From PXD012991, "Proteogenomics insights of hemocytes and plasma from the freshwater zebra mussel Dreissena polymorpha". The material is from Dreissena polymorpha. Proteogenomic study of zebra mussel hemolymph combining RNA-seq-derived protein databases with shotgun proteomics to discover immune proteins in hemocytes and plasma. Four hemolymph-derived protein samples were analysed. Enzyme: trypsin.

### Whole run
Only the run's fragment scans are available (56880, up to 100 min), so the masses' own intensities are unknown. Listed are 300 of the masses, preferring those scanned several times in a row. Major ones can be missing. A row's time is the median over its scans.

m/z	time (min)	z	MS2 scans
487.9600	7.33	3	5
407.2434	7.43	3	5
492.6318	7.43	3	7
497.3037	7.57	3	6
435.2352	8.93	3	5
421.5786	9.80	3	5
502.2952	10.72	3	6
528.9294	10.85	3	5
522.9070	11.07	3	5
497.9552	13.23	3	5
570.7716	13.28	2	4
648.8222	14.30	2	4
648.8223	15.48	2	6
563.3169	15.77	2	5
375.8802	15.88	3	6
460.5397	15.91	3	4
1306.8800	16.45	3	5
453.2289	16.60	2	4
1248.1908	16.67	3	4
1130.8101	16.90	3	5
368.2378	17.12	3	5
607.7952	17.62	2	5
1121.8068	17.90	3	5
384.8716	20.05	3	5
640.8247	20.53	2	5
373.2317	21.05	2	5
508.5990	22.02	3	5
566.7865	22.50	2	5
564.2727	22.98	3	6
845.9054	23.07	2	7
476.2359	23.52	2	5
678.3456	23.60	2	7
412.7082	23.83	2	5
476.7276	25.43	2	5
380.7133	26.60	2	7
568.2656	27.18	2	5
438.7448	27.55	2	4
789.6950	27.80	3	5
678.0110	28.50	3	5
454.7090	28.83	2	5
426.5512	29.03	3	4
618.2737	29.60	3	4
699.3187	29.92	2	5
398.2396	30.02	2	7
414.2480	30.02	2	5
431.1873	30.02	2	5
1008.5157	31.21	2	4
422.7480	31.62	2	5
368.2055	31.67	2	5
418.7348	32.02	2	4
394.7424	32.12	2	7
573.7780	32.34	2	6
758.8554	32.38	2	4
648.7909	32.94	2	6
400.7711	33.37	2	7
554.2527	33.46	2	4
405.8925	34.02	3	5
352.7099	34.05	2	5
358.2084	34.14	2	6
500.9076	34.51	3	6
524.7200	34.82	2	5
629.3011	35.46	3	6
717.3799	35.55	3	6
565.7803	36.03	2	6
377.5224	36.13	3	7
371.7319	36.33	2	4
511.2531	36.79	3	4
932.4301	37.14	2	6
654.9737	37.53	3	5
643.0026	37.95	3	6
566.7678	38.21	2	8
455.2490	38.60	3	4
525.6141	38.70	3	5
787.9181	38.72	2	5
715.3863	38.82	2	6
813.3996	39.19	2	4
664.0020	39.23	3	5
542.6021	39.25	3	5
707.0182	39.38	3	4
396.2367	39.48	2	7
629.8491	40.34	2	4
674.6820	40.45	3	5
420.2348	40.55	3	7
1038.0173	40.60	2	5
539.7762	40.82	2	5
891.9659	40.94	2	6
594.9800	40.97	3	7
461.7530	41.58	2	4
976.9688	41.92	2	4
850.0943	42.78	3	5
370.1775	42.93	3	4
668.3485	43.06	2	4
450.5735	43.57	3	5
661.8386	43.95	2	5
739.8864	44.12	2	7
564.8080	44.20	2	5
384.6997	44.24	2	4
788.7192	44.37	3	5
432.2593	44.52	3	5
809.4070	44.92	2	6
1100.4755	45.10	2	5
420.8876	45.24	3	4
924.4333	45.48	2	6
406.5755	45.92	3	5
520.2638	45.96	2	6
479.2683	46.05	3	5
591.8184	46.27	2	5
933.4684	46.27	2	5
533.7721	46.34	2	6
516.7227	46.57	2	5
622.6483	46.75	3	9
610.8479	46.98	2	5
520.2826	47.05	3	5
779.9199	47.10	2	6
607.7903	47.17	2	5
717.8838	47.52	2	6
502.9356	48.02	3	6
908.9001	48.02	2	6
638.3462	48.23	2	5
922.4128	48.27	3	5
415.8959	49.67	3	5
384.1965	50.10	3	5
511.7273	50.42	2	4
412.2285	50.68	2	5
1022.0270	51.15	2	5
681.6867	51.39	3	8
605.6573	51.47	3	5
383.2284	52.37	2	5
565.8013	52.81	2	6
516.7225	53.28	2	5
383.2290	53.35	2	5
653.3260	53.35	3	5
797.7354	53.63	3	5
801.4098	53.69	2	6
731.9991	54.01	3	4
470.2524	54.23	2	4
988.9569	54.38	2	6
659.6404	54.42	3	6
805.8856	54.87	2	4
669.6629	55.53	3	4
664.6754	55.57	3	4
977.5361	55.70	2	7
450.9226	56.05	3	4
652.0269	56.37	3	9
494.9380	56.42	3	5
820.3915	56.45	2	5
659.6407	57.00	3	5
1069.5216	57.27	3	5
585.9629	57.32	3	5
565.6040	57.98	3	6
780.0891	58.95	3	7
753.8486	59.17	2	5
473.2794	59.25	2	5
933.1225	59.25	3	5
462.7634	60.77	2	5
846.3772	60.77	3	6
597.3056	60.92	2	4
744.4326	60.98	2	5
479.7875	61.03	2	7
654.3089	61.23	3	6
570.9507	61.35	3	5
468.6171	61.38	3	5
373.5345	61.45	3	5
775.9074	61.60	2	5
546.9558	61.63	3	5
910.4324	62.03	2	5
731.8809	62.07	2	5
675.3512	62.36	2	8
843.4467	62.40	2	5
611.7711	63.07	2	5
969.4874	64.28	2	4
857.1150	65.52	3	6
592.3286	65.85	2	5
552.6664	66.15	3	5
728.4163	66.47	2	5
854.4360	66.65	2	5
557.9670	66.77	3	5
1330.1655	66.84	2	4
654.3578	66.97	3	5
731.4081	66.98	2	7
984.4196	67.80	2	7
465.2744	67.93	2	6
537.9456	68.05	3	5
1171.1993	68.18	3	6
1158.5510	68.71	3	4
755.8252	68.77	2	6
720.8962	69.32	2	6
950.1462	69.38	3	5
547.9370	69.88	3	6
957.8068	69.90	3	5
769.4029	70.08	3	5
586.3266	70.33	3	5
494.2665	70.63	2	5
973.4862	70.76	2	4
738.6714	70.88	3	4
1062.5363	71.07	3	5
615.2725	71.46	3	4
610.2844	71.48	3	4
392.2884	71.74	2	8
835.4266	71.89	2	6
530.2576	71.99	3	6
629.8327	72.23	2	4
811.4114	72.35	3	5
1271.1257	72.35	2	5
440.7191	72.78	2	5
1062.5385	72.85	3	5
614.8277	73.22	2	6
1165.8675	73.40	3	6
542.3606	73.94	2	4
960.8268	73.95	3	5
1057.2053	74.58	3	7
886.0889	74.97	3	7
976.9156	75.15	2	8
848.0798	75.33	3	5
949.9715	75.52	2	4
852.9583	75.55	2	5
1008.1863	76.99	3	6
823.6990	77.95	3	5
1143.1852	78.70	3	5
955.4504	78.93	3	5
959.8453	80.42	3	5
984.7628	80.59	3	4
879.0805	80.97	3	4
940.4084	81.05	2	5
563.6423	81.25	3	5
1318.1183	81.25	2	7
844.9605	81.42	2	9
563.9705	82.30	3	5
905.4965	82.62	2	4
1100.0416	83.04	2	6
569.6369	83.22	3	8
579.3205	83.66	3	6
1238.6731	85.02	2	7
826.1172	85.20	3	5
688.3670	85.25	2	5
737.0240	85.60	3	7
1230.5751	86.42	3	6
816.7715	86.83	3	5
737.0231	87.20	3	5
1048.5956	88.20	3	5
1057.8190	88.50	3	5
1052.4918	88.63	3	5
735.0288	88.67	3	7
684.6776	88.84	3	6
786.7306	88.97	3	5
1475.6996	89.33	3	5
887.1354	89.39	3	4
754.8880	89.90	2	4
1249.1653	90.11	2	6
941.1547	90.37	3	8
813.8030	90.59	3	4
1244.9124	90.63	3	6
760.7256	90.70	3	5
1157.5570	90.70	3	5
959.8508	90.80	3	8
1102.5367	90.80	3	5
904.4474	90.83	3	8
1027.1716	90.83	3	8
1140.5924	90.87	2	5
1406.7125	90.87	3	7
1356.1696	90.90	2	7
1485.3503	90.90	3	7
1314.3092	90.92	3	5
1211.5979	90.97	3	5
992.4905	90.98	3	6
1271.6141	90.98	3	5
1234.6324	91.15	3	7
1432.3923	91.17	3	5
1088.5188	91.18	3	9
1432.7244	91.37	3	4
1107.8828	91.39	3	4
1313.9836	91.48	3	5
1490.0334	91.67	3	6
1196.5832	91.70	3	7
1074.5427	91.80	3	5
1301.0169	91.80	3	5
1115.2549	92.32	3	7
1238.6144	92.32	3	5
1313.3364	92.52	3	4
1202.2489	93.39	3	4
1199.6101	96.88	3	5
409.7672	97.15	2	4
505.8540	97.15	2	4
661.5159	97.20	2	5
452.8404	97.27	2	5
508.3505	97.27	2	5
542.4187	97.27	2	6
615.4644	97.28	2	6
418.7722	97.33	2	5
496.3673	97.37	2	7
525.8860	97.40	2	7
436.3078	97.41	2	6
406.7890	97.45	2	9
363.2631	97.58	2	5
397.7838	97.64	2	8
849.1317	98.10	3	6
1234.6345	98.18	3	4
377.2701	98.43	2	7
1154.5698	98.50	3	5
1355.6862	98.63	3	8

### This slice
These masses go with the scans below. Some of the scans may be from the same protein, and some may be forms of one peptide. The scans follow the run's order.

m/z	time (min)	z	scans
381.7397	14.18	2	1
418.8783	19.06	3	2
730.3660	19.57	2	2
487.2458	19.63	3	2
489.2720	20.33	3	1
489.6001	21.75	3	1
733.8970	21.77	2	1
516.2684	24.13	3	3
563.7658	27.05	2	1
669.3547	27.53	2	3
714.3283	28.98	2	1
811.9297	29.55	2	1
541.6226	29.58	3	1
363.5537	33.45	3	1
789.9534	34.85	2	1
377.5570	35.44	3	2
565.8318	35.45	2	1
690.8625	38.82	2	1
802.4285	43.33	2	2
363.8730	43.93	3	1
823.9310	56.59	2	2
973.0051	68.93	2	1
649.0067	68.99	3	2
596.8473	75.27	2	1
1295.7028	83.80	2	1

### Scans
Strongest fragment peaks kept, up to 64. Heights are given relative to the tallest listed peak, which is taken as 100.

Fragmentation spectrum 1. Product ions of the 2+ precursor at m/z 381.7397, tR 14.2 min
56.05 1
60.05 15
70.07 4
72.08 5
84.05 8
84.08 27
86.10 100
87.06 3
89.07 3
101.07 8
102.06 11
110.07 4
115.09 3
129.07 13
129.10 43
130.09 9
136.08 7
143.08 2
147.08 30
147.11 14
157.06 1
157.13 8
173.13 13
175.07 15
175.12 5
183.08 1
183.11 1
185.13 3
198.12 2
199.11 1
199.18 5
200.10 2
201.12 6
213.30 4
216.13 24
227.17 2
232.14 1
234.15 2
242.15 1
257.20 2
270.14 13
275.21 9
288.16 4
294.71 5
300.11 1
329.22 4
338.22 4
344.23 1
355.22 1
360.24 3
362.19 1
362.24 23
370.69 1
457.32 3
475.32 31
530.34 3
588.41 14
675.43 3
Best candidate: SSLLSKK (confidence 0.95)
Source protein: Small ribosomal subunit protein uS17 (DPMN_011404, A0A9D4S2G2)
Assigned peaks: 147.11 y1 +K; 275.21 y2 +K; 362.24 y3 +S; 475.32 y4 +L; 588.41 y5 +L; 294.71 y5++; 675.43 y6 +S; 338.22 y6++; 175.07 b2 +SS; 288.16 b3 +L; 129.10 y1-H2O; 130.09 y1-NH3; 257.20 y2-H2O; 344.23 y3-H2O; 457.32 y4-H2O; 329.22 y6-H2O++; 157.06 b2-H2O; 270.14 b3-H2O; 60.05 a1; 147.08 a2; 173.13 internal SL-CO; 183.11 internal SL-H2O; 198.12 internal SK-H2O; 199.18 internal LL-CO; 201.12 internal SL; 216.13 internal SK; 227.17 internal LL; 84.08 Imm-K-NH3; 86.10 Imm-L/I

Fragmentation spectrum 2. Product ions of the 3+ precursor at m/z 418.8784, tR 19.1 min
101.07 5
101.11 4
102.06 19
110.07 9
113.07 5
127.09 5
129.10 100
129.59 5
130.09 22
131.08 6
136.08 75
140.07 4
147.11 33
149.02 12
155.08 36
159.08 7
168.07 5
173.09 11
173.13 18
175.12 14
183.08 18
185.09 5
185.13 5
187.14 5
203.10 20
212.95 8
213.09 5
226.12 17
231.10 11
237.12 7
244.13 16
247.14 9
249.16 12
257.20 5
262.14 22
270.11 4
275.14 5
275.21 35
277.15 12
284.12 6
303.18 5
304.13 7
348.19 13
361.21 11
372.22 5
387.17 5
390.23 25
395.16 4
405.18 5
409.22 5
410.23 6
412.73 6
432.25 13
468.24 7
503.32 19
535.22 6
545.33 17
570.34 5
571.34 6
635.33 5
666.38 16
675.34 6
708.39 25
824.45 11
Best candidate: EATEGTYIDKK (confidence 0.99)
Source protein: Small ribosomal subunit protein uS17 (DPMN_011404, A0A9D4S2G2)
Assigned peaks: 147.11 y1 +K; 275.21 y2 +K; 390.23 y3 +D; 503.32 y4 +I; 666.38 y5 +Y; 824.45 y7 +GT; 412.73 y7++; 129.10 y1-H2O; 130.09 y1-NH3; 257.20 y2-H2O; 129.59 y2-NH3++; 372.22 y3-H2O; 468.24 y8-H2O++; 183.08 b2-H2O; 284.12 b3-H2O; 102.06 a1; 173.09 a2; 101.11 Imm-K; 136.08 Imm-Y

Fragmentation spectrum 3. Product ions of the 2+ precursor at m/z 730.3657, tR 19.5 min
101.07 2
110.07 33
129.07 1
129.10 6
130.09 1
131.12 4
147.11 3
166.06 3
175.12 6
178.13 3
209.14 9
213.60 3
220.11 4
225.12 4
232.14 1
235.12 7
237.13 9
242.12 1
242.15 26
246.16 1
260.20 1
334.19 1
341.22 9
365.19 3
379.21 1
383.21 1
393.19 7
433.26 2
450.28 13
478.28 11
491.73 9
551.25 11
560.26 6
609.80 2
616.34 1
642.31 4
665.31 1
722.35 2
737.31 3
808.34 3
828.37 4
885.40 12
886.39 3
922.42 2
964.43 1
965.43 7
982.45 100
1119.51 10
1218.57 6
Best candidate: IQVHPGGEC(+57.02)VHAR (confidence 0.99)
Source protein: Cystatin domain-containing protein (DPMN_051146, A0A9D4CI23)
Assigned peaks: 175.12 y1 +R; 246.16 y2 +A; 383.21 y3 +H; 642.31 y5 +C(+57.02)V; 828.37 y7 +GE; 885.40 y8 +G; 982.45 y9 +P; 491.73 y9++; 1119.51 y10 +H; 560.26 y10++; 1218.57 y11 +V; 609.80 y11++; 242.15 b2 +IQ; 341.22 b3 +V; 478.28 b4 +H; 964.43 y9-H2O; 965.43 y9-NH3; 551.25 y10-H2O++; 665.31 y12-NH3++; 225.12 b2-NH3; 450.28 a4; 209.14 internal VH-CO; 235.12 internal HP; 237.13 internal VH; 334.19 internal VHP; 365.19 internal QVH; 101.07 Imm-Q; 110.07 Imm-H

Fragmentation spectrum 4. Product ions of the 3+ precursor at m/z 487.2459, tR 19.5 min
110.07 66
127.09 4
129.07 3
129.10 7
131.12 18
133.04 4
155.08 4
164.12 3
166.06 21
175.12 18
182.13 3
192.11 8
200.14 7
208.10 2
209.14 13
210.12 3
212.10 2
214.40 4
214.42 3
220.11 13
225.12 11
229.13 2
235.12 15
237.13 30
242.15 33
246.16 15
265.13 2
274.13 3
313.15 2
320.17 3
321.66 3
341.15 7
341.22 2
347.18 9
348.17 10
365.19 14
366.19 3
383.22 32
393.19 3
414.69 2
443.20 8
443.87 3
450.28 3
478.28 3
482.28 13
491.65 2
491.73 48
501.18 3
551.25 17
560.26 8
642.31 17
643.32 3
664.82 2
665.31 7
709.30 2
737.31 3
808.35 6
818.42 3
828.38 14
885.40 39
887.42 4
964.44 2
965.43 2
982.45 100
Same neutral mass as scan 3, in a different charge state and at about the same time. Shared peaks include scan 3's y2, y3, y5, y7, y8, y9, y9++ and y10++.
Best candidate: IQVHPGGEC(+57.02)VHAR (confidence 0.99)
Source protein: Cystatin domain-containing protein (DPMN_051146, A0A9D4CI23)
Assigned peaks: 175.12 y1 +R; 246.16 y2 +A; 383.22 y3 +H; 192.11 y3++; 482.28 y4 +V; 642.31 y5 +C(+57.02); 321.66 y5++; 828.38 y7 +GE; 414.69 y7++; 885.40 y8 +G; 443.20 y8++; 982.45 y9 +P; 491.73 y9++; 560.26 y10++ +H; 242.15 b2 +IQ; 341.22 b3 +V; 478.28 b4 +H; 818.42 b8; 229.13 y2-NH3; 366.19 y3-NH3; 313.15 y5-NH3++; 964.44 y9-H2O; 965.43 y9-NH3; 551.25 y10-H2O++; 664.82 y12-H2O++; 665.31 y12-NH3++; 225.12 b2-NH3; 450.28 a4; 127.09 internal PG-CO; 155.08 internal PG; 209.14 internal VH-CO; 212.10 internal PGG; 235.12 internal HP; 237.13 internal VH; 341.15 internal PGGE; 365.19 internal QVH; 501.18 internal PGGEC(+57.02); 110.07 Imm-H; 133.04 Imm-C(cam)

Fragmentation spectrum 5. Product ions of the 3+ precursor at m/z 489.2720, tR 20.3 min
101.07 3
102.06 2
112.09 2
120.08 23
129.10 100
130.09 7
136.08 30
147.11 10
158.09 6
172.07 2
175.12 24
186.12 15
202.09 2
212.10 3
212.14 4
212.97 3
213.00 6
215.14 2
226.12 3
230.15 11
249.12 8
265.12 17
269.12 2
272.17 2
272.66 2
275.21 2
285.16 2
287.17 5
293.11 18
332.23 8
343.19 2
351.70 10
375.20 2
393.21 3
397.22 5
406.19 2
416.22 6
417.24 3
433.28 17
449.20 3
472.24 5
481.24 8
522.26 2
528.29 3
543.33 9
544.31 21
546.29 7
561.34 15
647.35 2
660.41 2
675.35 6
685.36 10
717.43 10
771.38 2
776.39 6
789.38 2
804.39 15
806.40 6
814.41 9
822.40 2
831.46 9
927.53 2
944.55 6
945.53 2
Best candidate: TKYELNGVQTGKK (confidence 0.99)
Source protein: Cystatin domain-containing protein (DPMN_051146, A0A9D4CI23)
Assigned peaks: 147.11 y1 +K; 275.21 y2 +K; 332.23 y3 +G; 433.28 y4 +T; 561.34 y5 +Q; 660.41 y6 +V; 717.43 y7 +G; 831.46 y8 +N; 944.55 y9 +L; 230.15 b2 +TK; 393.21 b3 +Y; 522.26 b4 +E; 375.20 b6++ +LN; 806.40 b7 +G; 129.10 y1-H2O; 130.09 y1-NH3; 543.33 y5-H2O; 544.31 y5-NH3; 272.17 y5-H2O++; 272.66 y5-NH3++; 927.53 y9-NH3; 212.14 b2-H2O; 789.38 b7-NH3; 285.16 internal LNG; 287.17 internal TGK; 406.19 internal YEL; 101.07 Imm-Q; 102.06 Imm-E; 136.08 Imm-Y

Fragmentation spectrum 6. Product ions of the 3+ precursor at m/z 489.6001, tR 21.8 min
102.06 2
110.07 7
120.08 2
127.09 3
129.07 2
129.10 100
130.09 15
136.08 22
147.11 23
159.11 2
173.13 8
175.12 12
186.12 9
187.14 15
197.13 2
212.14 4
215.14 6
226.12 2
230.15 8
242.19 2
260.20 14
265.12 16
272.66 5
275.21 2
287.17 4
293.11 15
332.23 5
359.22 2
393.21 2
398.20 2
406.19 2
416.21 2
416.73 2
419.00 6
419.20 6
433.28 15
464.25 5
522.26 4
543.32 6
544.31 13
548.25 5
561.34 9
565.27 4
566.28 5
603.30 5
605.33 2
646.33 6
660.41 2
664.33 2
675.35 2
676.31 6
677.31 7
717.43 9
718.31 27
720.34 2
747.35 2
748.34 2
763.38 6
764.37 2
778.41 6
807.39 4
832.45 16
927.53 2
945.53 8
Against scan 5, this peptide measures about 0.98 Da heavier. The peaks in common include scan 5's b4, y1, y2, y3, y4, y5, y6 and y7. Shifted by that mass: scan 5's b7 to 807.39, y8 to 832.45, y9 to 945.53.
Best candidate: TKYELN(+0.98)GVQTGKK (confidence 0.99)
Source protein: Cystatin domain-containing protein (DPMN_051146, A0A9D4CI23)
Assigned peaks: 147.11 y1 +K; 275.21 y2 +K; 332.23 y3 +G; 433.28 y4 +T; 561.34 y5 +Q; 660.41 y6 +V; 717.43 y7 +G; 359.22 y7++; 832.45 y8 +N(+0.98); 416.73 y8++; 945.53 y9 +L; 230.15 b2 +TK; 393.21 b3 +Y; 522.26 b4 +E; 807.39 b7 +LN(+0.98)G; 129.10 y1-H2O; 130.09 y1-NH3; 543.32 y5-H2O; 544.31 y5-NH3; 272.66 y5-NH3++; 927.53 y9-H2O; 212.14 b2-H2O; 287.17 internal TGK; 102.06 Imm-E; 136.08 Imm-Y

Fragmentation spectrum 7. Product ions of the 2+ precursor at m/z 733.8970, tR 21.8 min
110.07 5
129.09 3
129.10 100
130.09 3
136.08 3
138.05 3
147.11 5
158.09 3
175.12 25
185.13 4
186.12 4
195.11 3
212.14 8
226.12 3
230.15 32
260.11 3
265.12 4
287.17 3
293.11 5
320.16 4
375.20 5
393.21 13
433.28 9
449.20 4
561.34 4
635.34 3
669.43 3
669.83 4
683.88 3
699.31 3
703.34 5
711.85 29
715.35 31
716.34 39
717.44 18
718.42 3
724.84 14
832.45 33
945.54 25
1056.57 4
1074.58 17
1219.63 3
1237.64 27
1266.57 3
Same neutral mass as scan 6, at another charge and at about the same time. Shared peaks include scan 6's b2, b3, y1, y4, y5, y8 and y9.
Best candidate: TKYELN(+0.98)GVQTGKK (confidence 0.95)
Source protein: Cystatin domain-containing protein (DPMN_051146, A0A9D4CI23)
Assigned peaks: 147.11 y1 +K; 433.28 y4 +TGK; 561.34 y5 +Q; 832.45 y8 +N(+0.98)GV; 945.54 y9 +L; 1074.58 y10 +E; 1237.64 y11 +Y; 230.15 b2 +TK; 393.21 b3 +Y; 635.34 b5 +EL; 129.10 y1-H2O; 130.09 y1-NH3; 1056.57 y10-H2O; 1219.63 y11-H2O; 212.14 b2-H2O; 375.20 b3-H2O; 287.17 internal TGK; 136.08 Imm-Y

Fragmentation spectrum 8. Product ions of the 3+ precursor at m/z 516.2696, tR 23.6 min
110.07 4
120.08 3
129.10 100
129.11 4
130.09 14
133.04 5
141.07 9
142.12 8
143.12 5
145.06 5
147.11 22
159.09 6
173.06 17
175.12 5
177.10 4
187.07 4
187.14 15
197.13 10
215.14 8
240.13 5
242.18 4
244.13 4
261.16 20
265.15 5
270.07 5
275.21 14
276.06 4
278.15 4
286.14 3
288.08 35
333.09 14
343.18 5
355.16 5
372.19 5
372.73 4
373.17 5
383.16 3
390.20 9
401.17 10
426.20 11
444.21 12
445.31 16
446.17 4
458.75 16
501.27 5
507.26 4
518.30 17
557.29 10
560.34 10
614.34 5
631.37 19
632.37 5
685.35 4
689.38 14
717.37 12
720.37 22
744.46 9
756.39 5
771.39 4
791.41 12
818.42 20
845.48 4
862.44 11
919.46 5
Best candidate: ADKEIQAAC(+57.02)DGLKK (confidence 0.99)
Source protein: Cystatin domain-containing protein (DPMN_051146, A0A9D4CI23)
Assigned peaks: 147.11 y1 +K; 275.21 y2 +K; 445.31 y4 +GL; 560.34 y5 +D; 720.37 y6 +C(+57.02); 791.41 y7 +A; 862.44 y8 +A; 187.07 b2 +AD; 444.21 b4 +KE; 557.29 b5 +I; 685.35 b6 +Q; 343.18 b6++; 756.39 b7 +A; 129.10 y1-H2O; 130.09 y1-NH3; 426.20 b4-H2O; 286.14 internal DGL; 333.09 internal C(+57.02)DG; 355.16 internal DKE-H2O; 373.17 internal DKE; 446.17 internal C(+57.02)DGL; 133.04 Imm-C(cam)
Likely co-fragmented peptide: DGDLLKENK/2 at m/z 516.27, with 173.06 b2; 261.16 y2; 288.08 b3; 390.20 y3; 401.17 b4; 518.30 y4; 631.37 y5; 744.46 y6; 771.39 b7

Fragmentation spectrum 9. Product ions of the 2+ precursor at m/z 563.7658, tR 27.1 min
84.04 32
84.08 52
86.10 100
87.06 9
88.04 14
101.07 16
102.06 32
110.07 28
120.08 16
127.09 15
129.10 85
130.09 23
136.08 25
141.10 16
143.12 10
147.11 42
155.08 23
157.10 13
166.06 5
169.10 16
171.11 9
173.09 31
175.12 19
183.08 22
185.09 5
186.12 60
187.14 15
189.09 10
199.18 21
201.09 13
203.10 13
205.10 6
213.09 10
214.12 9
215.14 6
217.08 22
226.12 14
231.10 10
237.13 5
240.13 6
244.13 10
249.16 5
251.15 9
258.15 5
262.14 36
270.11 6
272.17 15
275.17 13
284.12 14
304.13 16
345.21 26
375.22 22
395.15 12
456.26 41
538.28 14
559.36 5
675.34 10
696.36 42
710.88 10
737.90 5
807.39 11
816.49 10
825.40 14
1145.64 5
Compared with scan 2, this peptide measures about 128.10 Da lighter. Recurring here: that scan's y1. Moved by the same mass: that scan's y3 to 262.14 (y2 here), y4 to 375.22 (y3 here), y5 to 538.28 (y4 here), y7 to 696.36 (y6 here).
Best candidate: EATEGTYIDK (confidence 0.99)
Source protein: Small ribosomal subunit protein uS17 (DPMN_011404, A0A9D4S2G2)
Assigned peaks: 147.11 y1 +K; 262.14 y2 +D; 375.22 y3 +I; 538.28 y4 +Y; 696.36 y6 +GT; 825.40 y7 +E; 201.09 b2 +EA; 129.10 y1-H2O; 130.09 y1-NH3; 244.13 y2-H2O; 807.39 y7-H2O; 183.08 b2-H2O; 284.12 b3-H2O; 102.06 a1; 173.09 a2; 84.04 Imm-E-H2O; 84.08 Imm-K-NH3; 86.10 Imm-L/I; 88.04 Imm-D; 136.08 Imm-Y

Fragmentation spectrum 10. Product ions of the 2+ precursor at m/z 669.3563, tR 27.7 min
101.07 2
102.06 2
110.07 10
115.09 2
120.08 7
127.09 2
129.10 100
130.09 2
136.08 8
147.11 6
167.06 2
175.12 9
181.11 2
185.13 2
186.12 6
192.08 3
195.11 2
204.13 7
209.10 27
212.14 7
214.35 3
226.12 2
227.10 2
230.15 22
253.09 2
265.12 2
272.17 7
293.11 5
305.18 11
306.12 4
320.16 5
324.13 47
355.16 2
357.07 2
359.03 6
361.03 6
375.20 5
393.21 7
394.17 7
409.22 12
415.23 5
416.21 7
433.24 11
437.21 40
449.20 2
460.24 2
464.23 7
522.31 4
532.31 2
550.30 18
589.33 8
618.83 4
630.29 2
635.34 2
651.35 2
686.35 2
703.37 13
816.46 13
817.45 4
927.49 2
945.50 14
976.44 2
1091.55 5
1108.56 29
Relative to scan 5, this peptide measures about 128.10 Da lighter. The peaks in common include scan 5's b2, b3 and y1. Moved by the same mass: scan 5's y3 to 204.13 (y2 here), y4 to 305.18 (y3 here), y5 to 433.24 (y4 here), y6 to 532.31 (y5 here), y7 to 589.33 (y6 here).
Best candidate: TKYELNGVQTGK (confidence 0.99)
Source protein: Cystatin domain-containing protein (DPMN_051146, A0A9D4CI23)
Assigned peaks: 147.11 y1 +K; 204.13 y2 +G; 305.18 y3 +T; 433.24 y4 +Q; 532.31 y5 +V; 589.33 y6 +G; 703.37 y7 +N; 816.46 y8 +L; 945.50 y9 +E; 1108.56 y10 +Y; 618.83 y11++ +K; 230.15 b2 +TK; 393.21 b3 +Y; 635.34 b5 +EL; 129.10 y1-H2O; 130.09 y1-NH3; 186.12 y2-H2O; 415.23 y4-H2O; 416.21 y4-NH3; 686.35 y7-NH3; 927.49 y9-H2O; 1091.55 y10-NH3; 212.14 b2-H2O; 101.07 Imm-Q; 102.06 Imm-E; 136.08 Imm-Y

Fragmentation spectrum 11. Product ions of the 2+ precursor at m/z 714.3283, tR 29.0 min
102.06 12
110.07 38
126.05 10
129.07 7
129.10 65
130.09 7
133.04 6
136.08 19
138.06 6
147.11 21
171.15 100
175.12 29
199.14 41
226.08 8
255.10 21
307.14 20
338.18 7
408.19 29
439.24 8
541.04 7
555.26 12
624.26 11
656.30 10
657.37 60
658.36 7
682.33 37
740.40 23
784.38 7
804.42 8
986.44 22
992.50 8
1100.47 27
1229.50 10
Best candidate: VVENSDQTFTC(+57.02)K (confidence 0.99)
Source protein: Uncharacterized protein (DPMN_058520, A0A9D4C293)
Assigned peaks: 147.11 y1 +K; 307.14 y2 +C(+57.02); 408.19 y3 +T; 555.26 y4 +F; 656.30 y5 +T; 986.44 y8 +SDQ; 1100.47 y9 +N; 1229.50 y10 +E; 199.14 b2 +VV; 129.10 y1-H2O; 130.09 y1-NH3; 171.15 a2; 102.06 Imm-E; 133.04 Imm-C(cam)

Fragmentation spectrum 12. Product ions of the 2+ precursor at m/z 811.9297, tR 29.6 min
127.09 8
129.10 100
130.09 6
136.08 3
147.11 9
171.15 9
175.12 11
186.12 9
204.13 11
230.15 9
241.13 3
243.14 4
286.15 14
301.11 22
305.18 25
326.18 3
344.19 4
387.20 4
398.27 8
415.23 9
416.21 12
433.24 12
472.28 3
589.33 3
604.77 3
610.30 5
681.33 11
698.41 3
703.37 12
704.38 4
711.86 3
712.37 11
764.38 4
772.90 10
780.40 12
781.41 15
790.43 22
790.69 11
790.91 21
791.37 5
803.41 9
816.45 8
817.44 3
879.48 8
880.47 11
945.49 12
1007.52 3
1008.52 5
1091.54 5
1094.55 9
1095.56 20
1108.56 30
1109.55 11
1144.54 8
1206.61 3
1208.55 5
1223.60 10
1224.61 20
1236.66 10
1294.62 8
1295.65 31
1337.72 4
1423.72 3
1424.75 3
Against scan 10, this peptide measures about 285.15 Da heavier. Shared peaks include scan 10's y2, y3, y4, y6, y7, y8, y9 and y10.
Best candidate: GGK(+43.01)TKYELNGVQTGK (confidence 0.65); alternatively (+43.01)-GGKTKYELNGVQTGK (confidence 0.25)
Localization is not certain.
Source protein: Cystatin domain-containing protein (DPMN_051146, A0A9D4CI23)
Assigned peaks for the leading candidate: 147.11 y1 +K; 204.13 y2 +G; 305.18 y3 +T; 433.24 y4 +Q; 589.33 y6 +GV; 703.37 y7 +N; 816.45 y8 +L; 945.49 y9 +E; 1108.56 y10 +Y; 1236.66 y11 +K; 1337.72 y12 +T; 286.15 b3 +GGK(+43.01); 387.20 b4 +T; 1091.54 b10; 129.10 y1-H2O; 130.09 y1-NH3; 186.12 y2-H2O; 415.23 y4-H2O; 416.21 y4-NH3; 803.41 precursor-NH3++; 136.08 Imm-Y

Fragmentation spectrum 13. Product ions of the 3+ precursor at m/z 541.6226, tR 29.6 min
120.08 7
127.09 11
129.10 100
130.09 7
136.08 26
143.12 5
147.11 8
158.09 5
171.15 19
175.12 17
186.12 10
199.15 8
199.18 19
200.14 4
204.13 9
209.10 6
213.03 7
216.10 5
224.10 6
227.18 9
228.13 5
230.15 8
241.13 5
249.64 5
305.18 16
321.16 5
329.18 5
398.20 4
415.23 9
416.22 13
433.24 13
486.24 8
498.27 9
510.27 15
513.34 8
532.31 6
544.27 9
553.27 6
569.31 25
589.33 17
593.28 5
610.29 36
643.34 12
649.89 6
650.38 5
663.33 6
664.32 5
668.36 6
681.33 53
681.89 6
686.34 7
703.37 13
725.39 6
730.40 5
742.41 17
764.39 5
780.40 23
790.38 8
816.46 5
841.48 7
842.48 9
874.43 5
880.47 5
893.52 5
Best candidate: GGK(+43.01)TKYELNGVQTGK (confidence 0.50); alternatively GGKTK(+43.01)YELNGVQTGK (confidence 0.35); alternatively none of these (confidence 0.15)
Localization is not certain.
Source protein: Cystatin domain-containing protein (DPMN_051146, A0A9D4CI23)
Assigned peaks for the leading candidate: 147.11 y1 +K; 204.13 y2 +G; 305.18 y3 +T; 433.24 y4 +Q; 532.31 y5 +V; 589.33 y6 +G; 703.37 y7 +N; 816.46 y8 +L; 129.10 y1-H2O; 130.09 y1-NH3; 186.12 y2-H2O; 415.23 y4-H2O; 686.34 y7-NH3; 498.27 b5-NH3; 249.64 b5-NH3++; 790.38 b7-NH3; 329.18 internal VQT; 136.08 Imm-Y

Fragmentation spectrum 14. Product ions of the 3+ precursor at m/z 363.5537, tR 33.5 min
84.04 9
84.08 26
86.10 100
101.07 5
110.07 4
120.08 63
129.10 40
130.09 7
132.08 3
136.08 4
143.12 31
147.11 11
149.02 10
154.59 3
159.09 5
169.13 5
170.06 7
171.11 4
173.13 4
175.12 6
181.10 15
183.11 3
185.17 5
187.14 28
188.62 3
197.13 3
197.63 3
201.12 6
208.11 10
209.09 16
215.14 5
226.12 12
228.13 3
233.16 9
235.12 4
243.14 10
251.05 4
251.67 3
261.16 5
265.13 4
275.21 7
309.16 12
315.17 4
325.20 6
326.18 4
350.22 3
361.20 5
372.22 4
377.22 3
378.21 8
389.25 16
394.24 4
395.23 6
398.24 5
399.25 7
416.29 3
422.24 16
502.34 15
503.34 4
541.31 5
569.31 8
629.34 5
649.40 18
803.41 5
Best candidate: QPTIFLNKK (confidence 0.99)
Source protein: Small ribosomal subunit protein uS17 (DPMN_011404, A0A9D4S2G2)
Assigned peaks: 147.11 y1 +K; 275.21 y2 +K; 389.25 y3 +N; 502.34 y4 +L; 251.67 y4++; 649.40 y5 +F; 325.20 y5++; 226.12 b2 +QP; 129.10 y1-H2O; 130.09 y1-NH3; 372.22 y3-NH3; 208.11 b2-H2O; 209.09 b2-NH3; 309.16 b3-H2O; 422.24 b4-H2O; 569.31 b5-H2O; 101.07 a1; 187.14 internal TI-CO; 197.13 internal TI-H2O; 215.14 internal TI; 228.13 internal LN; 233.16 internal IF-CO; 243.14 internal NK; 261.16 internal IF; 84.04 Imm-Q-NH3; 84.08 Imm-K-NH3; 86.10 Imm-L/I; 120.08 Imm-F

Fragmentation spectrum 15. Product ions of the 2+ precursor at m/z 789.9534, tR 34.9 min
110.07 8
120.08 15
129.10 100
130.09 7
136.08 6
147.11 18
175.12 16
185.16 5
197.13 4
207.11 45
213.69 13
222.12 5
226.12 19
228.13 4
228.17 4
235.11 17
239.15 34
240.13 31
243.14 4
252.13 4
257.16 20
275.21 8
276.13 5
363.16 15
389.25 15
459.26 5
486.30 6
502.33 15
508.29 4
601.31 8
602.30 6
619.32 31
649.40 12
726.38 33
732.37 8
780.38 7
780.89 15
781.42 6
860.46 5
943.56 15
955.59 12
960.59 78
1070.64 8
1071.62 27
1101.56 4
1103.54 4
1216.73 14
Relative to scan 14, the neutral mass is about 490.25 Da heavier. The peaks in common include scan 14's y1, y2, y3, y4 and y5.
Best candidate: SFQKQPTIFLNKK (confidence 0.99)
Source protein: Small ribosomal subunit protein uS17 (DPMN_011404, A0A9D4S2G2)
Assigned peaks: 147.11 y1 +K; 275.21 y2 +K; 389.25 y3 +N; 502.33 y4 +L; 649.40 y5 +F; 960.59 y8 +PTI; 1216.73 y10 +KQ; 235.11 b2 +SF; 363.16 b3 +Q; 619.32 b5 +KQ; 129.10 y1-H2O; 130.09 y1-NH3; 943.56 y8-NH3; 1070.64 y9-H2O; 1071.62 y9-NH3; 601.31 b5-H2O; 602.30 b5-NH3; 207.11 a2; 226.12 internal QP; 228.13 internal LN; 243.14 internal NK; 257.16 internal QK; 276.13 internal FQ; 459.26 internal PTIF; 120.08 Imm-F

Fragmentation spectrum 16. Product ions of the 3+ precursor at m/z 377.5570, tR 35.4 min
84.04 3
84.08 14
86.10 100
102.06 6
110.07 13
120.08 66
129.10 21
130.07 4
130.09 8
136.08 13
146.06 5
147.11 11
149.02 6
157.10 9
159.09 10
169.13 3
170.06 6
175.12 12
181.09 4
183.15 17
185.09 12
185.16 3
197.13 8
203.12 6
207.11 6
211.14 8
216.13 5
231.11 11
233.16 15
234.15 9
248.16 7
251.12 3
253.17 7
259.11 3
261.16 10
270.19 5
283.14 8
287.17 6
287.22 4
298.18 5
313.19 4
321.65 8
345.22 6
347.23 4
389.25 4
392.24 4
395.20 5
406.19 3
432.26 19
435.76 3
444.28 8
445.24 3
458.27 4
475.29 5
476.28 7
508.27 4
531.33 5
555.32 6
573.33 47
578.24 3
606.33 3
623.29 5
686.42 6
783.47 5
Best candidate: IFSPLPSKGGK (confidence 0.99)
Source protein: Cystatin domain-containing protein (DPMN_051146, A0A9D4CI23)
Assigned peaks: 147.11 y1 +K; 389.25 y4 +KGG; 476.28 y5 +S; 573.33 y6 +P; 287.17 y6++; 686.42 y7 +L; 783.47 y8 +P; 392.24 y8++; 261.16 b2 +IF; 445.24 b4 +SP; 435.76 b8++; 129.10 y1-H2O; 130.09 y1-NH3; 458.27 y5-H2O; 555.32 y6-H2O; 233.16 a2; 157.10 internal SP-CO; 183.15 internal PL-CO; 185.09 internal SP; 211.14 internal PL; 216.13 internal SK; 298.18 internal SPL; 313.19 internal PSK; 84.08 Imm-K-NH3; 86.10 Imm-L/I; 120.08 Imm-F

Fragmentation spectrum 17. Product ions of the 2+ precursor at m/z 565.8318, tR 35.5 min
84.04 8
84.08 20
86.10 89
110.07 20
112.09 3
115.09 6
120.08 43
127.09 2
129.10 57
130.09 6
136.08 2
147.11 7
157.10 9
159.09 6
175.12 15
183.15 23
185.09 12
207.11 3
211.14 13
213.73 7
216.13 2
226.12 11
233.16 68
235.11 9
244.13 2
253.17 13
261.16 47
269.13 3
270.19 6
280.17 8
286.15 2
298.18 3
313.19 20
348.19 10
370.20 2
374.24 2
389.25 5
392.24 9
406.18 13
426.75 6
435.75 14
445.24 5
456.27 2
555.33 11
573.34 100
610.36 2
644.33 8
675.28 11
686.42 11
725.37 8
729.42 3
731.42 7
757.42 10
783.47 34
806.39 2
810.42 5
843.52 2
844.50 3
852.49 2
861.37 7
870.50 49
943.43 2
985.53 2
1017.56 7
Same neutral mass as scan 16, at another charge and at about the same time. Recurring here: that scan's b2, b8++, y1, y4, y6, y7, y8 and y8++.
Best candidate: IFSPLPSKGGK (confidence 0.99)
Source protein: Cystatin domain-containing protein (DPMN_051146, A0A9D4CI23)
Assigned peaks: 147.11 y1 +K; 389.25 y4 +KGG; 573.34 y6 +PS; 686.42 y7 +L; 783.47 y8 +P; 392.24 y8++; 1017.56 y10 +FS; 261.16 b2 +IF; 348.19 b3 +S; 870.50 b8; 435.75 b8++; 129.10 y1-H2O; 130.09 y1-NH3; 244.13 y3-NH3; 555.33 y6-H2O; 852.49 b8-H2O; 426.75 b8-H2O++; 233.16 a2; 157.10 internal SP-CO; 183.15 internal PL-CO; 185.09 internal SP; 207.11 internal FS-CO; 211.14 internal PL; 216.13 internal SK; 235.11 internal FS; 280.17 internal SPL-H2O; 298.18 internal SPL; 313.19 internal PSK; 84.08 Imm-K-NH3; 86.10 Imm-L/I; 120.08 Imm-F

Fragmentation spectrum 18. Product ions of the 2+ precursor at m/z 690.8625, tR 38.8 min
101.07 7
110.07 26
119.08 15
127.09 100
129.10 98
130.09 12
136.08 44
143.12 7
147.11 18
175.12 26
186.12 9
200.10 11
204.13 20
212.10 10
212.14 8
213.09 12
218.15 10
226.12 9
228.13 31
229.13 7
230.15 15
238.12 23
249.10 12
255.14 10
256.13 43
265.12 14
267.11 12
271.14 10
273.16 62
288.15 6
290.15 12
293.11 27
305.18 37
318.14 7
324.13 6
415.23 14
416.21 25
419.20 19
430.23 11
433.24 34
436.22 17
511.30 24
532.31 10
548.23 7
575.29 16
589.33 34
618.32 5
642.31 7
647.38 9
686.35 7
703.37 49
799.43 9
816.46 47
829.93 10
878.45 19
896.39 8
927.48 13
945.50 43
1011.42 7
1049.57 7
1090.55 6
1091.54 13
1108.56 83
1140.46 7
Relative to scan 10, the neutral mass is about 43.01 Da heavier. Recurring here: that scan's y3, y4, y5, y6, y7, y8, y9 and y10. Shifted by that mass: that scan's b2 to 273.16, b3 to 436.22.
Best candidate: TK(+43.01)YELNGVQTGK (confidence 0.90)
Source protein: Cystatin domain-containing protein (DPMN_051146, A0A9D4CI23)
Assigned peaks: 147.11 y1 +K; 204.13 y2 +G; 305.18 y3 +T; 433.24 y4 +Q; 532.31 y5 +V; 589.33 y6 +G; 703.37 y7 +N; 816.46 y8 +L; 945.50 y9 +E; 1108.56 y10 +Y; 273.16 b2 +TK(+43.01); 436.22 b3 +Y; 129.10 y1-H2O; 130.09 y1-NH3; 186.12 y2-H2O; 415.23 y4-H2O; 416.21 y4-NH3; 686.35 y7-NH3; 799.43 y8-NH3; 927.48 y9-H2O; 1090.55 y10-H2O; 1091.54 y10-NH3; 255.14 b2-H2O; 256.13 b2-NH3; 419.20 b3-NH3; 548.23 b4-NH3; 228.13 internal LN; 265.12 internal YE-CO; 271.14 internal NGV; 293.11 internal YE; 101.07 Imm-Q; 136.08 Imm-Y

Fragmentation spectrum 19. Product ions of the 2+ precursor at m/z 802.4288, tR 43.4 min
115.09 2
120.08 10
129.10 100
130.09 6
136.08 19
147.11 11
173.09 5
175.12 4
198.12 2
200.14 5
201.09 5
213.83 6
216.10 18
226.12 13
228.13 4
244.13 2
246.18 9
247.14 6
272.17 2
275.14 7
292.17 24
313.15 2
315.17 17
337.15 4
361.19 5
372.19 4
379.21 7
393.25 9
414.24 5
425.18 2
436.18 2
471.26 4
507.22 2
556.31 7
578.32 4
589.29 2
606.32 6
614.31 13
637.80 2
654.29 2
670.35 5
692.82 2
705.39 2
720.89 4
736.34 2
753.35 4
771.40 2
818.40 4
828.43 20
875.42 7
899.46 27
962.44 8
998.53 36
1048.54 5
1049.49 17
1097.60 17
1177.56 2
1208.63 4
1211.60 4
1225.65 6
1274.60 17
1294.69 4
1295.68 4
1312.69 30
Best candidate: YKSQVVAGTNYFVK (confidence 0.99)
Source protein: Cystatin domain-containing protein (DPMN_051146, A0A9D4CI23)
Assigned peaks: 147.11 y1 +K; 246.18 y2 +V; 393.25 y3 +F; 556.31 y4 +Y; 670.35 y5 +N; 771.40 y6 +T; 828.43 y7 +G; 899.46 y8 +A; 998.53 y9 +V; 1097.60 y10 +V; 1225.65 y11 +Q; 1312.69 y12 +S; 720.89 y13++ +K; 292.17 b2 +YK; 606.32 b5 +SQV; 705.39 b6 +V; 1048.54 b10; 1211.60 b11 +Y; 129.10 y1-H2O; 130.09 y1-NH3; 1208.63 y11-NH3; 1294.69 y12-H2O; 1295.68 y12-NH3; 275.14 b2-NH3; 361.19 b3-H2O; 578.32 a5; 200.14 internal QV-CO; 216.10 internal SQ; 228.13 internal QV; 247.14 internal FV; 315.17 internal SQV; 414.24 internal SQVV; 425.18 internal NYF; 436.18 internal GTNY; 120.08 Imm-F; 136.08 Imm-Y
Likely co-fragmented peptide: AEQPQSSGGFPGGMPR/2 at m/z 801.87, with 175.12 y1; 201.09 b2; 272.17 y2; 614.31 y6; 818.40 y8; 875.42 y9; 962.44 y10; 1049.49 y11

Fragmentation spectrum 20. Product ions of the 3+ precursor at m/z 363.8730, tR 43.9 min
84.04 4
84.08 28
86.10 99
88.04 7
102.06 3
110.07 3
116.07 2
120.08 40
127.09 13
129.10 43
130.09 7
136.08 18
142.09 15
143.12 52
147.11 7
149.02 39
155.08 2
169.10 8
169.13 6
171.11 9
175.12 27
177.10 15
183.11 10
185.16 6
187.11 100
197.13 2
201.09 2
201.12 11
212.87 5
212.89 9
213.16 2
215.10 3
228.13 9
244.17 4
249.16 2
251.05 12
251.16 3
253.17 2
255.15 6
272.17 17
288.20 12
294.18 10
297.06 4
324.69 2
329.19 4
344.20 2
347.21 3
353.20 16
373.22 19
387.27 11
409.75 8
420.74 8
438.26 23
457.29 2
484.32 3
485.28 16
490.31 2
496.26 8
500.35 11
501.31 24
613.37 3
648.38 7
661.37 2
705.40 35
Best candidate: DVGLGFKTPR (confidence 0.99)
Source protein: Small ribosomal subunit protein uS17 (DPMN_011404, A0A9D4S2G2)
Assigned peaks: 175.12 y1 +R; 272.17 y2 +P; 373.22 y3 +T; 501.31 y4 +K; 251.16 y4++; 648.38 y5 +F; 324.69 y5++; 705.40 y6 +G; 353.20 y6++; 409.75 y7++ +L; 438.26 y8++ +G; 215.10 b2 +DV; 255.15 y2-NH3; 344.20 y6-H2O++; 88.04 a1; 187.11 a2; 143.12 internal GL-CO; 171.11 internal GL; 228.13 internal GLG; 84.08 Imm-K-NH3; 86.10 Imm-L/I; 120.08 Imm-F

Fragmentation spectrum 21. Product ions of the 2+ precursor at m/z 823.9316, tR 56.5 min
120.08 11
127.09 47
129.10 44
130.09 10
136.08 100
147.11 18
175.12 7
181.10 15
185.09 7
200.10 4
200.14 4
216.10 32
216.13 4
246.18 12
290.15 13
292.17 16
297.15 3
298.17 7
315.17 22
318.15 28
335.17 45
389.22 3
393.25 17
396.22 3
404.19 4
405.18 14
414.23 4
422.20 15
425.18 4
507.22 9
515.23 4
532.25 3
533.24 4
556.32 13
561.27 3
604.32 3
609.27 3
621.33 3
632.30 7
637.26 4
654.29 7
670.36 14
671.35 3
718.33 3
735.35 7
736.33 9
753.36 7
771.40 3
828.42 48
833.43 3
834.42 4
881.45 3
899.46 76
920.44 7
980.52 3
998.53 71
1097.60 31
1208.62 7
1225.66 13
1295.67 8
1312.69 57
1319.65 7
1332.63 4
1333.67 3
Against scan 19, this peptide measures about 43.01 Da heavier. Recurring here: that scan's y5, y6, y7, y8, y9, y10, y11 and y12. Shifted by that mass: that scan's b2 to 335.17.
Best candidate: YK(+43.01)SQVVAGTNYFVK (confidence 0.90)
Source protein: Cystatin domain-containing protein (DPMN_051146, A0A9D4CI23)
Assigned peaks: 147.11 y1 +K; 246.18 y2 +V; 393.25 y3 +F; 556.32 y4 +Y; 670.36 y5 +N; 771.40 y6 +T; 828.42 y7 +G; 899.46 y8 +A; 998.53 y9 +V; 1097.60 y10 +V; 1225.66 y11 +Q; 1312.69 y12 +S; 335.17 b2 +YK(+43.01); 422.20 b3 +S; 129.10 y1-H2O; 130.09 y1-NH3; 881.45 y8-H2O; 980.52 y9-H2O; 1208.62 y11-NH3; 1295.67 y12-NH3; 318.15 b2-NH3; 404.19 b3-H2O; 405.18 b3-NH3; 532.25 b4-H2O; 533.24 b4-NH3; 632.30 b5-NH3; 216.10 internal SQ; 297.15 internal SQV-H2O; 315.17 internal SQV; 414.23 internal SQVV; 425.18 internal NYF; 120.08 Imm-F; 136.08 Imm-Y

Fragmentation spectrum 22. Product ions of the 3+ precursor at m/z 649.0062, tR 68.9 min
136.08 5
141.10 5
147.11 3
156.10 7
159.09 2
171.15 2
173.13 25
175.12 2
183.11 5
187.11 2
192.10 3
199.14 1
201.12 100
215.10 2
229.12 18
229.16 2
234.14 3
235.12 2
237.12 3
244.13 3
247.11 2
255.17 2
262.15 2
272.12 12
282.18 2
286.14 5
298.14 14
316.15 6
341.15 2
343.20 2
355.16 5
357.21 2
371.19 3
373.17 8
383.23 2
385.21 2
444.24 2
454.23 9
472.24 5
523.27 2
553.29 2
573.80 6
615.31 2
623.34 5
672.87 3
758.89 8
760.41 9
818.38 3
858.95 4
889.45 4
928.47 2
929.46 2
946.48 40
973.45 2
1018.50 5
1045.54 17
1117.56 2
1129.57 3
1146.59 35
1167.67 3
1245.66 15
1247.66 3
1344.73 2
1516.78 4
Best candidate: DISIGDVVTVGEC(+57.02)RPLSK (confidence 0.99)
Source protein: Small ribosomal subunit protein uS17 (DPMN_011404, A0A9D4S2G2)
Assigned peaks: 147.11 y1 +K; 234.14 y2 +S; 760.41 y6; 889.45 y7 +E; 946.48 y8 +G; 1045.54 y9 +V; 523.27 y9++; 1146.59 y10 +T; 573.80 y10++; 1245.66 y11 +V; 623.34 y11++; 1344.73 y12 +V; 672.87 y12++; 1516.78 y14 +GD; 758.89 y14++; 858.95 y16++ +SI; 229.12 b2 +DI; 316.15 b3 +S; 928.47 y8-H2O; 1129.57 y10-NH3; 298.14 b3-H2O; 201.12 a2; 171.15 internal VV-CO; 187.11 internal DV-CO; 199.14 internal VV; 215.10 internal DV; 272.12 internal GDV; 286.14 internal IGD; 357.21 internal VTVG; 371.19 internal GDVV; 373.17 internal SIGD; 385.21 internal IGDV

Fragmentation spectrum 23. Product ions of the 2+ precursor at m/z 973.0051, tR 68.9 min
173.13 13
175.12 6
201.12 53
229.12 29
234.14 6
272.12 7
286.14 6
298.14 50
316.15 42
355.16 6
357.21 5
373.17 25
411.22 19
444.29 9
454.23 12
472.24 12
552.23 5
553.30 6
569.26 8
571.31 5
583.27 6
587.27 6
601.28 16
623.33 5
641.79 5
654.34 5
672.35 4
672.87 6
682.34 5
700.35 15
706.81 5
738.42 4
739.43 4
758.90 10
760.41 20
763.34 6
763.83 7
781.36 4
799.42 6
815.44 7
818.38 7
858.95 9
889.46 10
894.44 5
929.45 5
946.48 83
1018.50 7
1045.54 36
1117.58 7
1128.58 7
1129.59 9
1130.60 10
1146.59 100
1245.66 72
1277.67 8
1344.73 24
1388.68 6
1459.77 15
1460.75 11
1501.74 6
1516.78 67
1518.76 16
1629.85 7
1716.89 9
The same neutral mass as scan 22, at another charge and at about the same time. The peaks in common include scan 22's y10, y11, y11++, y12, y12++, y14, y14++ and y16++.
Best candidate: DISIGDVVTVGEC(+57.02)RPLSK (confidence 0.99)
Source protein: Small ribosomal subunit protein uS17 (DPMN_011404, A0A9D4S2G2)
Assigned peaks: 234.14 y2 +SK; 444.29 y4 +PL; 760.41 y6 +C(+57.02)R; 889.46 y7 +E; 946.48 y8 +G; 1045.54 y9 +V; 1146.59 y10 +T; 1245.66 y11 +V; 623.33 y11++; 1344.73 y12 +V; 672.87 y12++; 1459.77 y13 +D; 1516.78 y14 +G; 758.90 y14++; 1629.85 y15 +I; 815.44 y15++; 1716.89 y16 +S; 858.95 y16++; 229.12 b2 +DI; 316.15 b3 +S; 601.28 b6 +IGD; 700.35 b7 +V; 799.42 b8 +V; 1501.74 b14; 929.45 y8-NH3; 1128.58 y10-H2O; 298.14 b3-H2O; 411.22 b4-H2O; 583.27 b6-H2O; 682.34 b7-H2O; 201.12 a2; 672.35 a7; 272.12 internal GDV; 286.14 internal IGD; 357.21 internal VTVG; 373.17 internal SIGD
Likely co-fragmented peptide: TRHQEEIEEEENLFYEVHEVVVR/3 at m/z 971.81, with 175.12 y1; 738.42 y6; 781.36 b6; 894.44 b7; 1129.59 y9

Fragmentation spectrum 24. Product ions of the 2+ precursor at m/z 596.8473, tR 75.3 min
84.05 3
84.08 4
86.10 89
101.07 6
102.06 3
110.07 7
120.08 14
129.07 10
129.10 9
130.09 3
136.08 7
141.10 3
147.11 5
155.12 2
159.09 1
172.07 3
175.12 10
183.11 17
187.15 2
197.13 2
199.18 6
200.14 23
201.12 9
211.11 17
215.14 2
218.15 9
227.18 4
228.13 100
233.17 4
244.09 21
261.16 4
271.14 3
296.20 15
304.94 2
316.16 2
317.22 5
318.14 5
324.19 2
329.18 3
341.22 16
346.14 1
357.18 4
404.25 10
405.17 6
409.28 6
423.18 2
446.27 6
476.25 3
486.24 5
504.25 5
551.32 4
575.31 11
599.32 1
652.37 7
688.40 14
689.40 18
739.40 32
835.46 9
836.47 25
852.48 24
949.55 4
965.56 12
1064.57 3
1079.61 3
Best candidate: LNILSTFSVAK (confidence 0.90)
Source protein: Endoplasmic reticulum resident protein 29 C-terminal domain-containing protein (DPMN_016028, A0A9D4N8X0)
Assigned peaks: 147.11 y1 +K; 218.15 y2 +A; 317.22 y3 +V; 404.25 y4 +S; 551.32 y5 +F; 652.37 y6 +T; 739.40 y7 +S; 852.48 y8 +L; 965.56 y9 +I; 1079.61 y10 +N; 228.13 b2 +LN; 341.22 b3 +I; 129.10 y1-H2O; 130.09 y1-NH3; 201.12 y2-NH3; 211.11 b2-NH3; 324.19 b3-NH3; 200.14 a2; 199.18 internal IL-CO; 227.18 internal IL; 423.18 internal STFS; 84.08 Imm-K-NH3; 86.10 Imm-L/I; 120.08 Imm-F

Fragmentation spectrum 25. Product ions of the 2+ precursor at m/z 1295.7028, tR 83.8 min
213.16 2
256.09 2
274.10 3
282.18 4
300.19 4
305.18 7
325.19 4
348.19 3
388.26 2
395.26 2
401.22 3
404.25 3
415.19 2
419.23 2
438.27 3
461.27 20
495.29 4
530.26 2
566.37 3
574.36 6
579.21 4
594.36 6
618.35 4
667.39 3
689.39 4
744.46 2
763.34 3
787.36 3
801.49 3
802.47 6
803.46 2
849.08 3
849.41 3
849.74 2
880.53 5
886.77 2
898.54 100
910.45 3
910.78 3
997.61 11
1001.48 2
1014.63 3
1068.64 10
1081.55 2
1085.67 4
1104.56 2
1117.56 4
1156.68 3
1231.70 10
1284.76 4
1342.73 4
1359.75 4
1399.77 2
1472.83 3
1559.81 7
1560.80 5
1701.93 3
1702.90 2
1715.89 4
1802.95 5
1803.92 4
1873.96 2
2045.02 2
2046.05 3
Best candidate: unassigned

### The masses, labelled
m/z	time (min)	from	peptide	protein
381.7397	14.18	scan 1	SSLLSKK	Small ribosomal subunit protein uS17 (A0A9D4S2G2)
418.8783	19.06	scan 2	EATEGTYIDKK	Small ribosomal subunit protein uS17 (A0A9D4S2G2)
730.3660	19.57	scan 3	IQVHPGGEC(+57.02)VHAR	Cystatin domain-containing protein (A0A9D4CI23)
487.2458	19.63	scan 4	IQVHPGGEC(+57.02)VHAR	Cystatin domain-containing protein (A0A9D4CI23)
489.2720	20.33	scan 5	TKYELNGVQTGKK	Cystatin domain-containing protein (A0A9D4CI23)
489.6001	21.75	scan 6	TKYELN(+0.98)GVQTGKK	Cystatin domain-containing protein (A0A9D4CI23)
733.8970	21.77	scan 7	TKYELN(+0.98)GVQTGKK	Cystatin domain-containing protein (A0A9D4CI23)
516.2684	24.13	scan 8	ADKEIQAAC(+57.02)DGLKK	Cystatin domain-containing protein (A0A9D4CI23)
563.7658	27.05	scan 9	EATEGTYIDK	Small ribosomal subunit protein uS17 (A0A9D4S2G2)
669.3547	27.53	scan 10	TKYELNGVQTGK	Cystatin domain-containing protein (A0A9D4CI23)
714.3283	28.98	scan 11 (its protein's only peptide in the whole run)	VVENSDQTFTC(+57.02)K	Uncharacterized protein (A0A9D4C293) (rests on one peptide)
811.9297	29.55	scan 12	GGK(+43.01)TKYELNGVQTGK (site uncertain)	Cystatin domain-containing protein (A0A9D4CI23)
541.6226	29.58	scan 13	GGK(+43.01)TKYELNGVQTGK (site uncertain)	Cystatin domain-containing protein (A0A9D4CI23)
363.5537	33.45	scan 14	QPTIFLNKK	Small ribosomal subunit protein uS17 (A0A9D4S2G2)
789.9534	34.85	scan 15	SFQKQPTIFLNKK	Small ribosomal subunit protein uS17 (A0A9D4S2G2)
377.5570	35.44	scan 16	IFSPLPSKGGK	Cystatin domain-containing protein (A0A9D4CI23)
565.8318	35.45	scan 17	IFSPLPSKGGK	Cystatin domain-containing protein (A0A9D4CI23)
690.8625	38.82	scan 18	TK(+43.01)YELNGVQTGK	Cystatin domain-containing protein (A0A9D4CI23)
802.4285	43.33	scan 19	YKSQVVAGTNYFVK	Cystatin domain-containing protein (A0A9D4CI23)
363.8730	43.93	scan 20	DVGLGFKTPR	Small ribosomal subunit protein uS17 (A0A9D4S2G2)
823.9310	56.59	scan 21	YK(+43.01)SQVVAGTNYFVK	Cystatin domain-containing protein (A0A9D4CI23)
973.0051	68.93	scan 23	DISIGDVVTVGEC(+57.02)RPLSK	Small ribosomal subunit protein uS17 (A0A9D4S2G2)
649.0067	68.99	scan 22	DISIGDVVTVGEC(+57.02)RPLSK	Small ribosomal subunit protein uS17 (A0A9D4S2G2)
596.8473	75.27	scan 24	LNILSTFSVAK	Endoplasmic reticulum resident protein 29 C-terminal domain-containing protein (A0A9D4N8X0)
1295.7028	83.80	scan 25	no label	-

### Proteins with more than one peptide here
- Scans 1, 2, 9, 14, 15, 20, 22 and 23: 7 peptides of Small ribosomal subunit protein uS17 (DPMN_011404, A0A9D4S2G2). These scans cover residues 22-41, 50-70 and 130-147 of its 169 residues.
- Scans 3, 4, 5, 6, 7, 8, 10, 12, 13, 16, 17, 18, 19 and 21: 7 peptides of Cystatin domain-containing protein (DPMN_051146, A0A9D4CI23). These scans cover residues 15-28 and 47-97 of its 105 residues.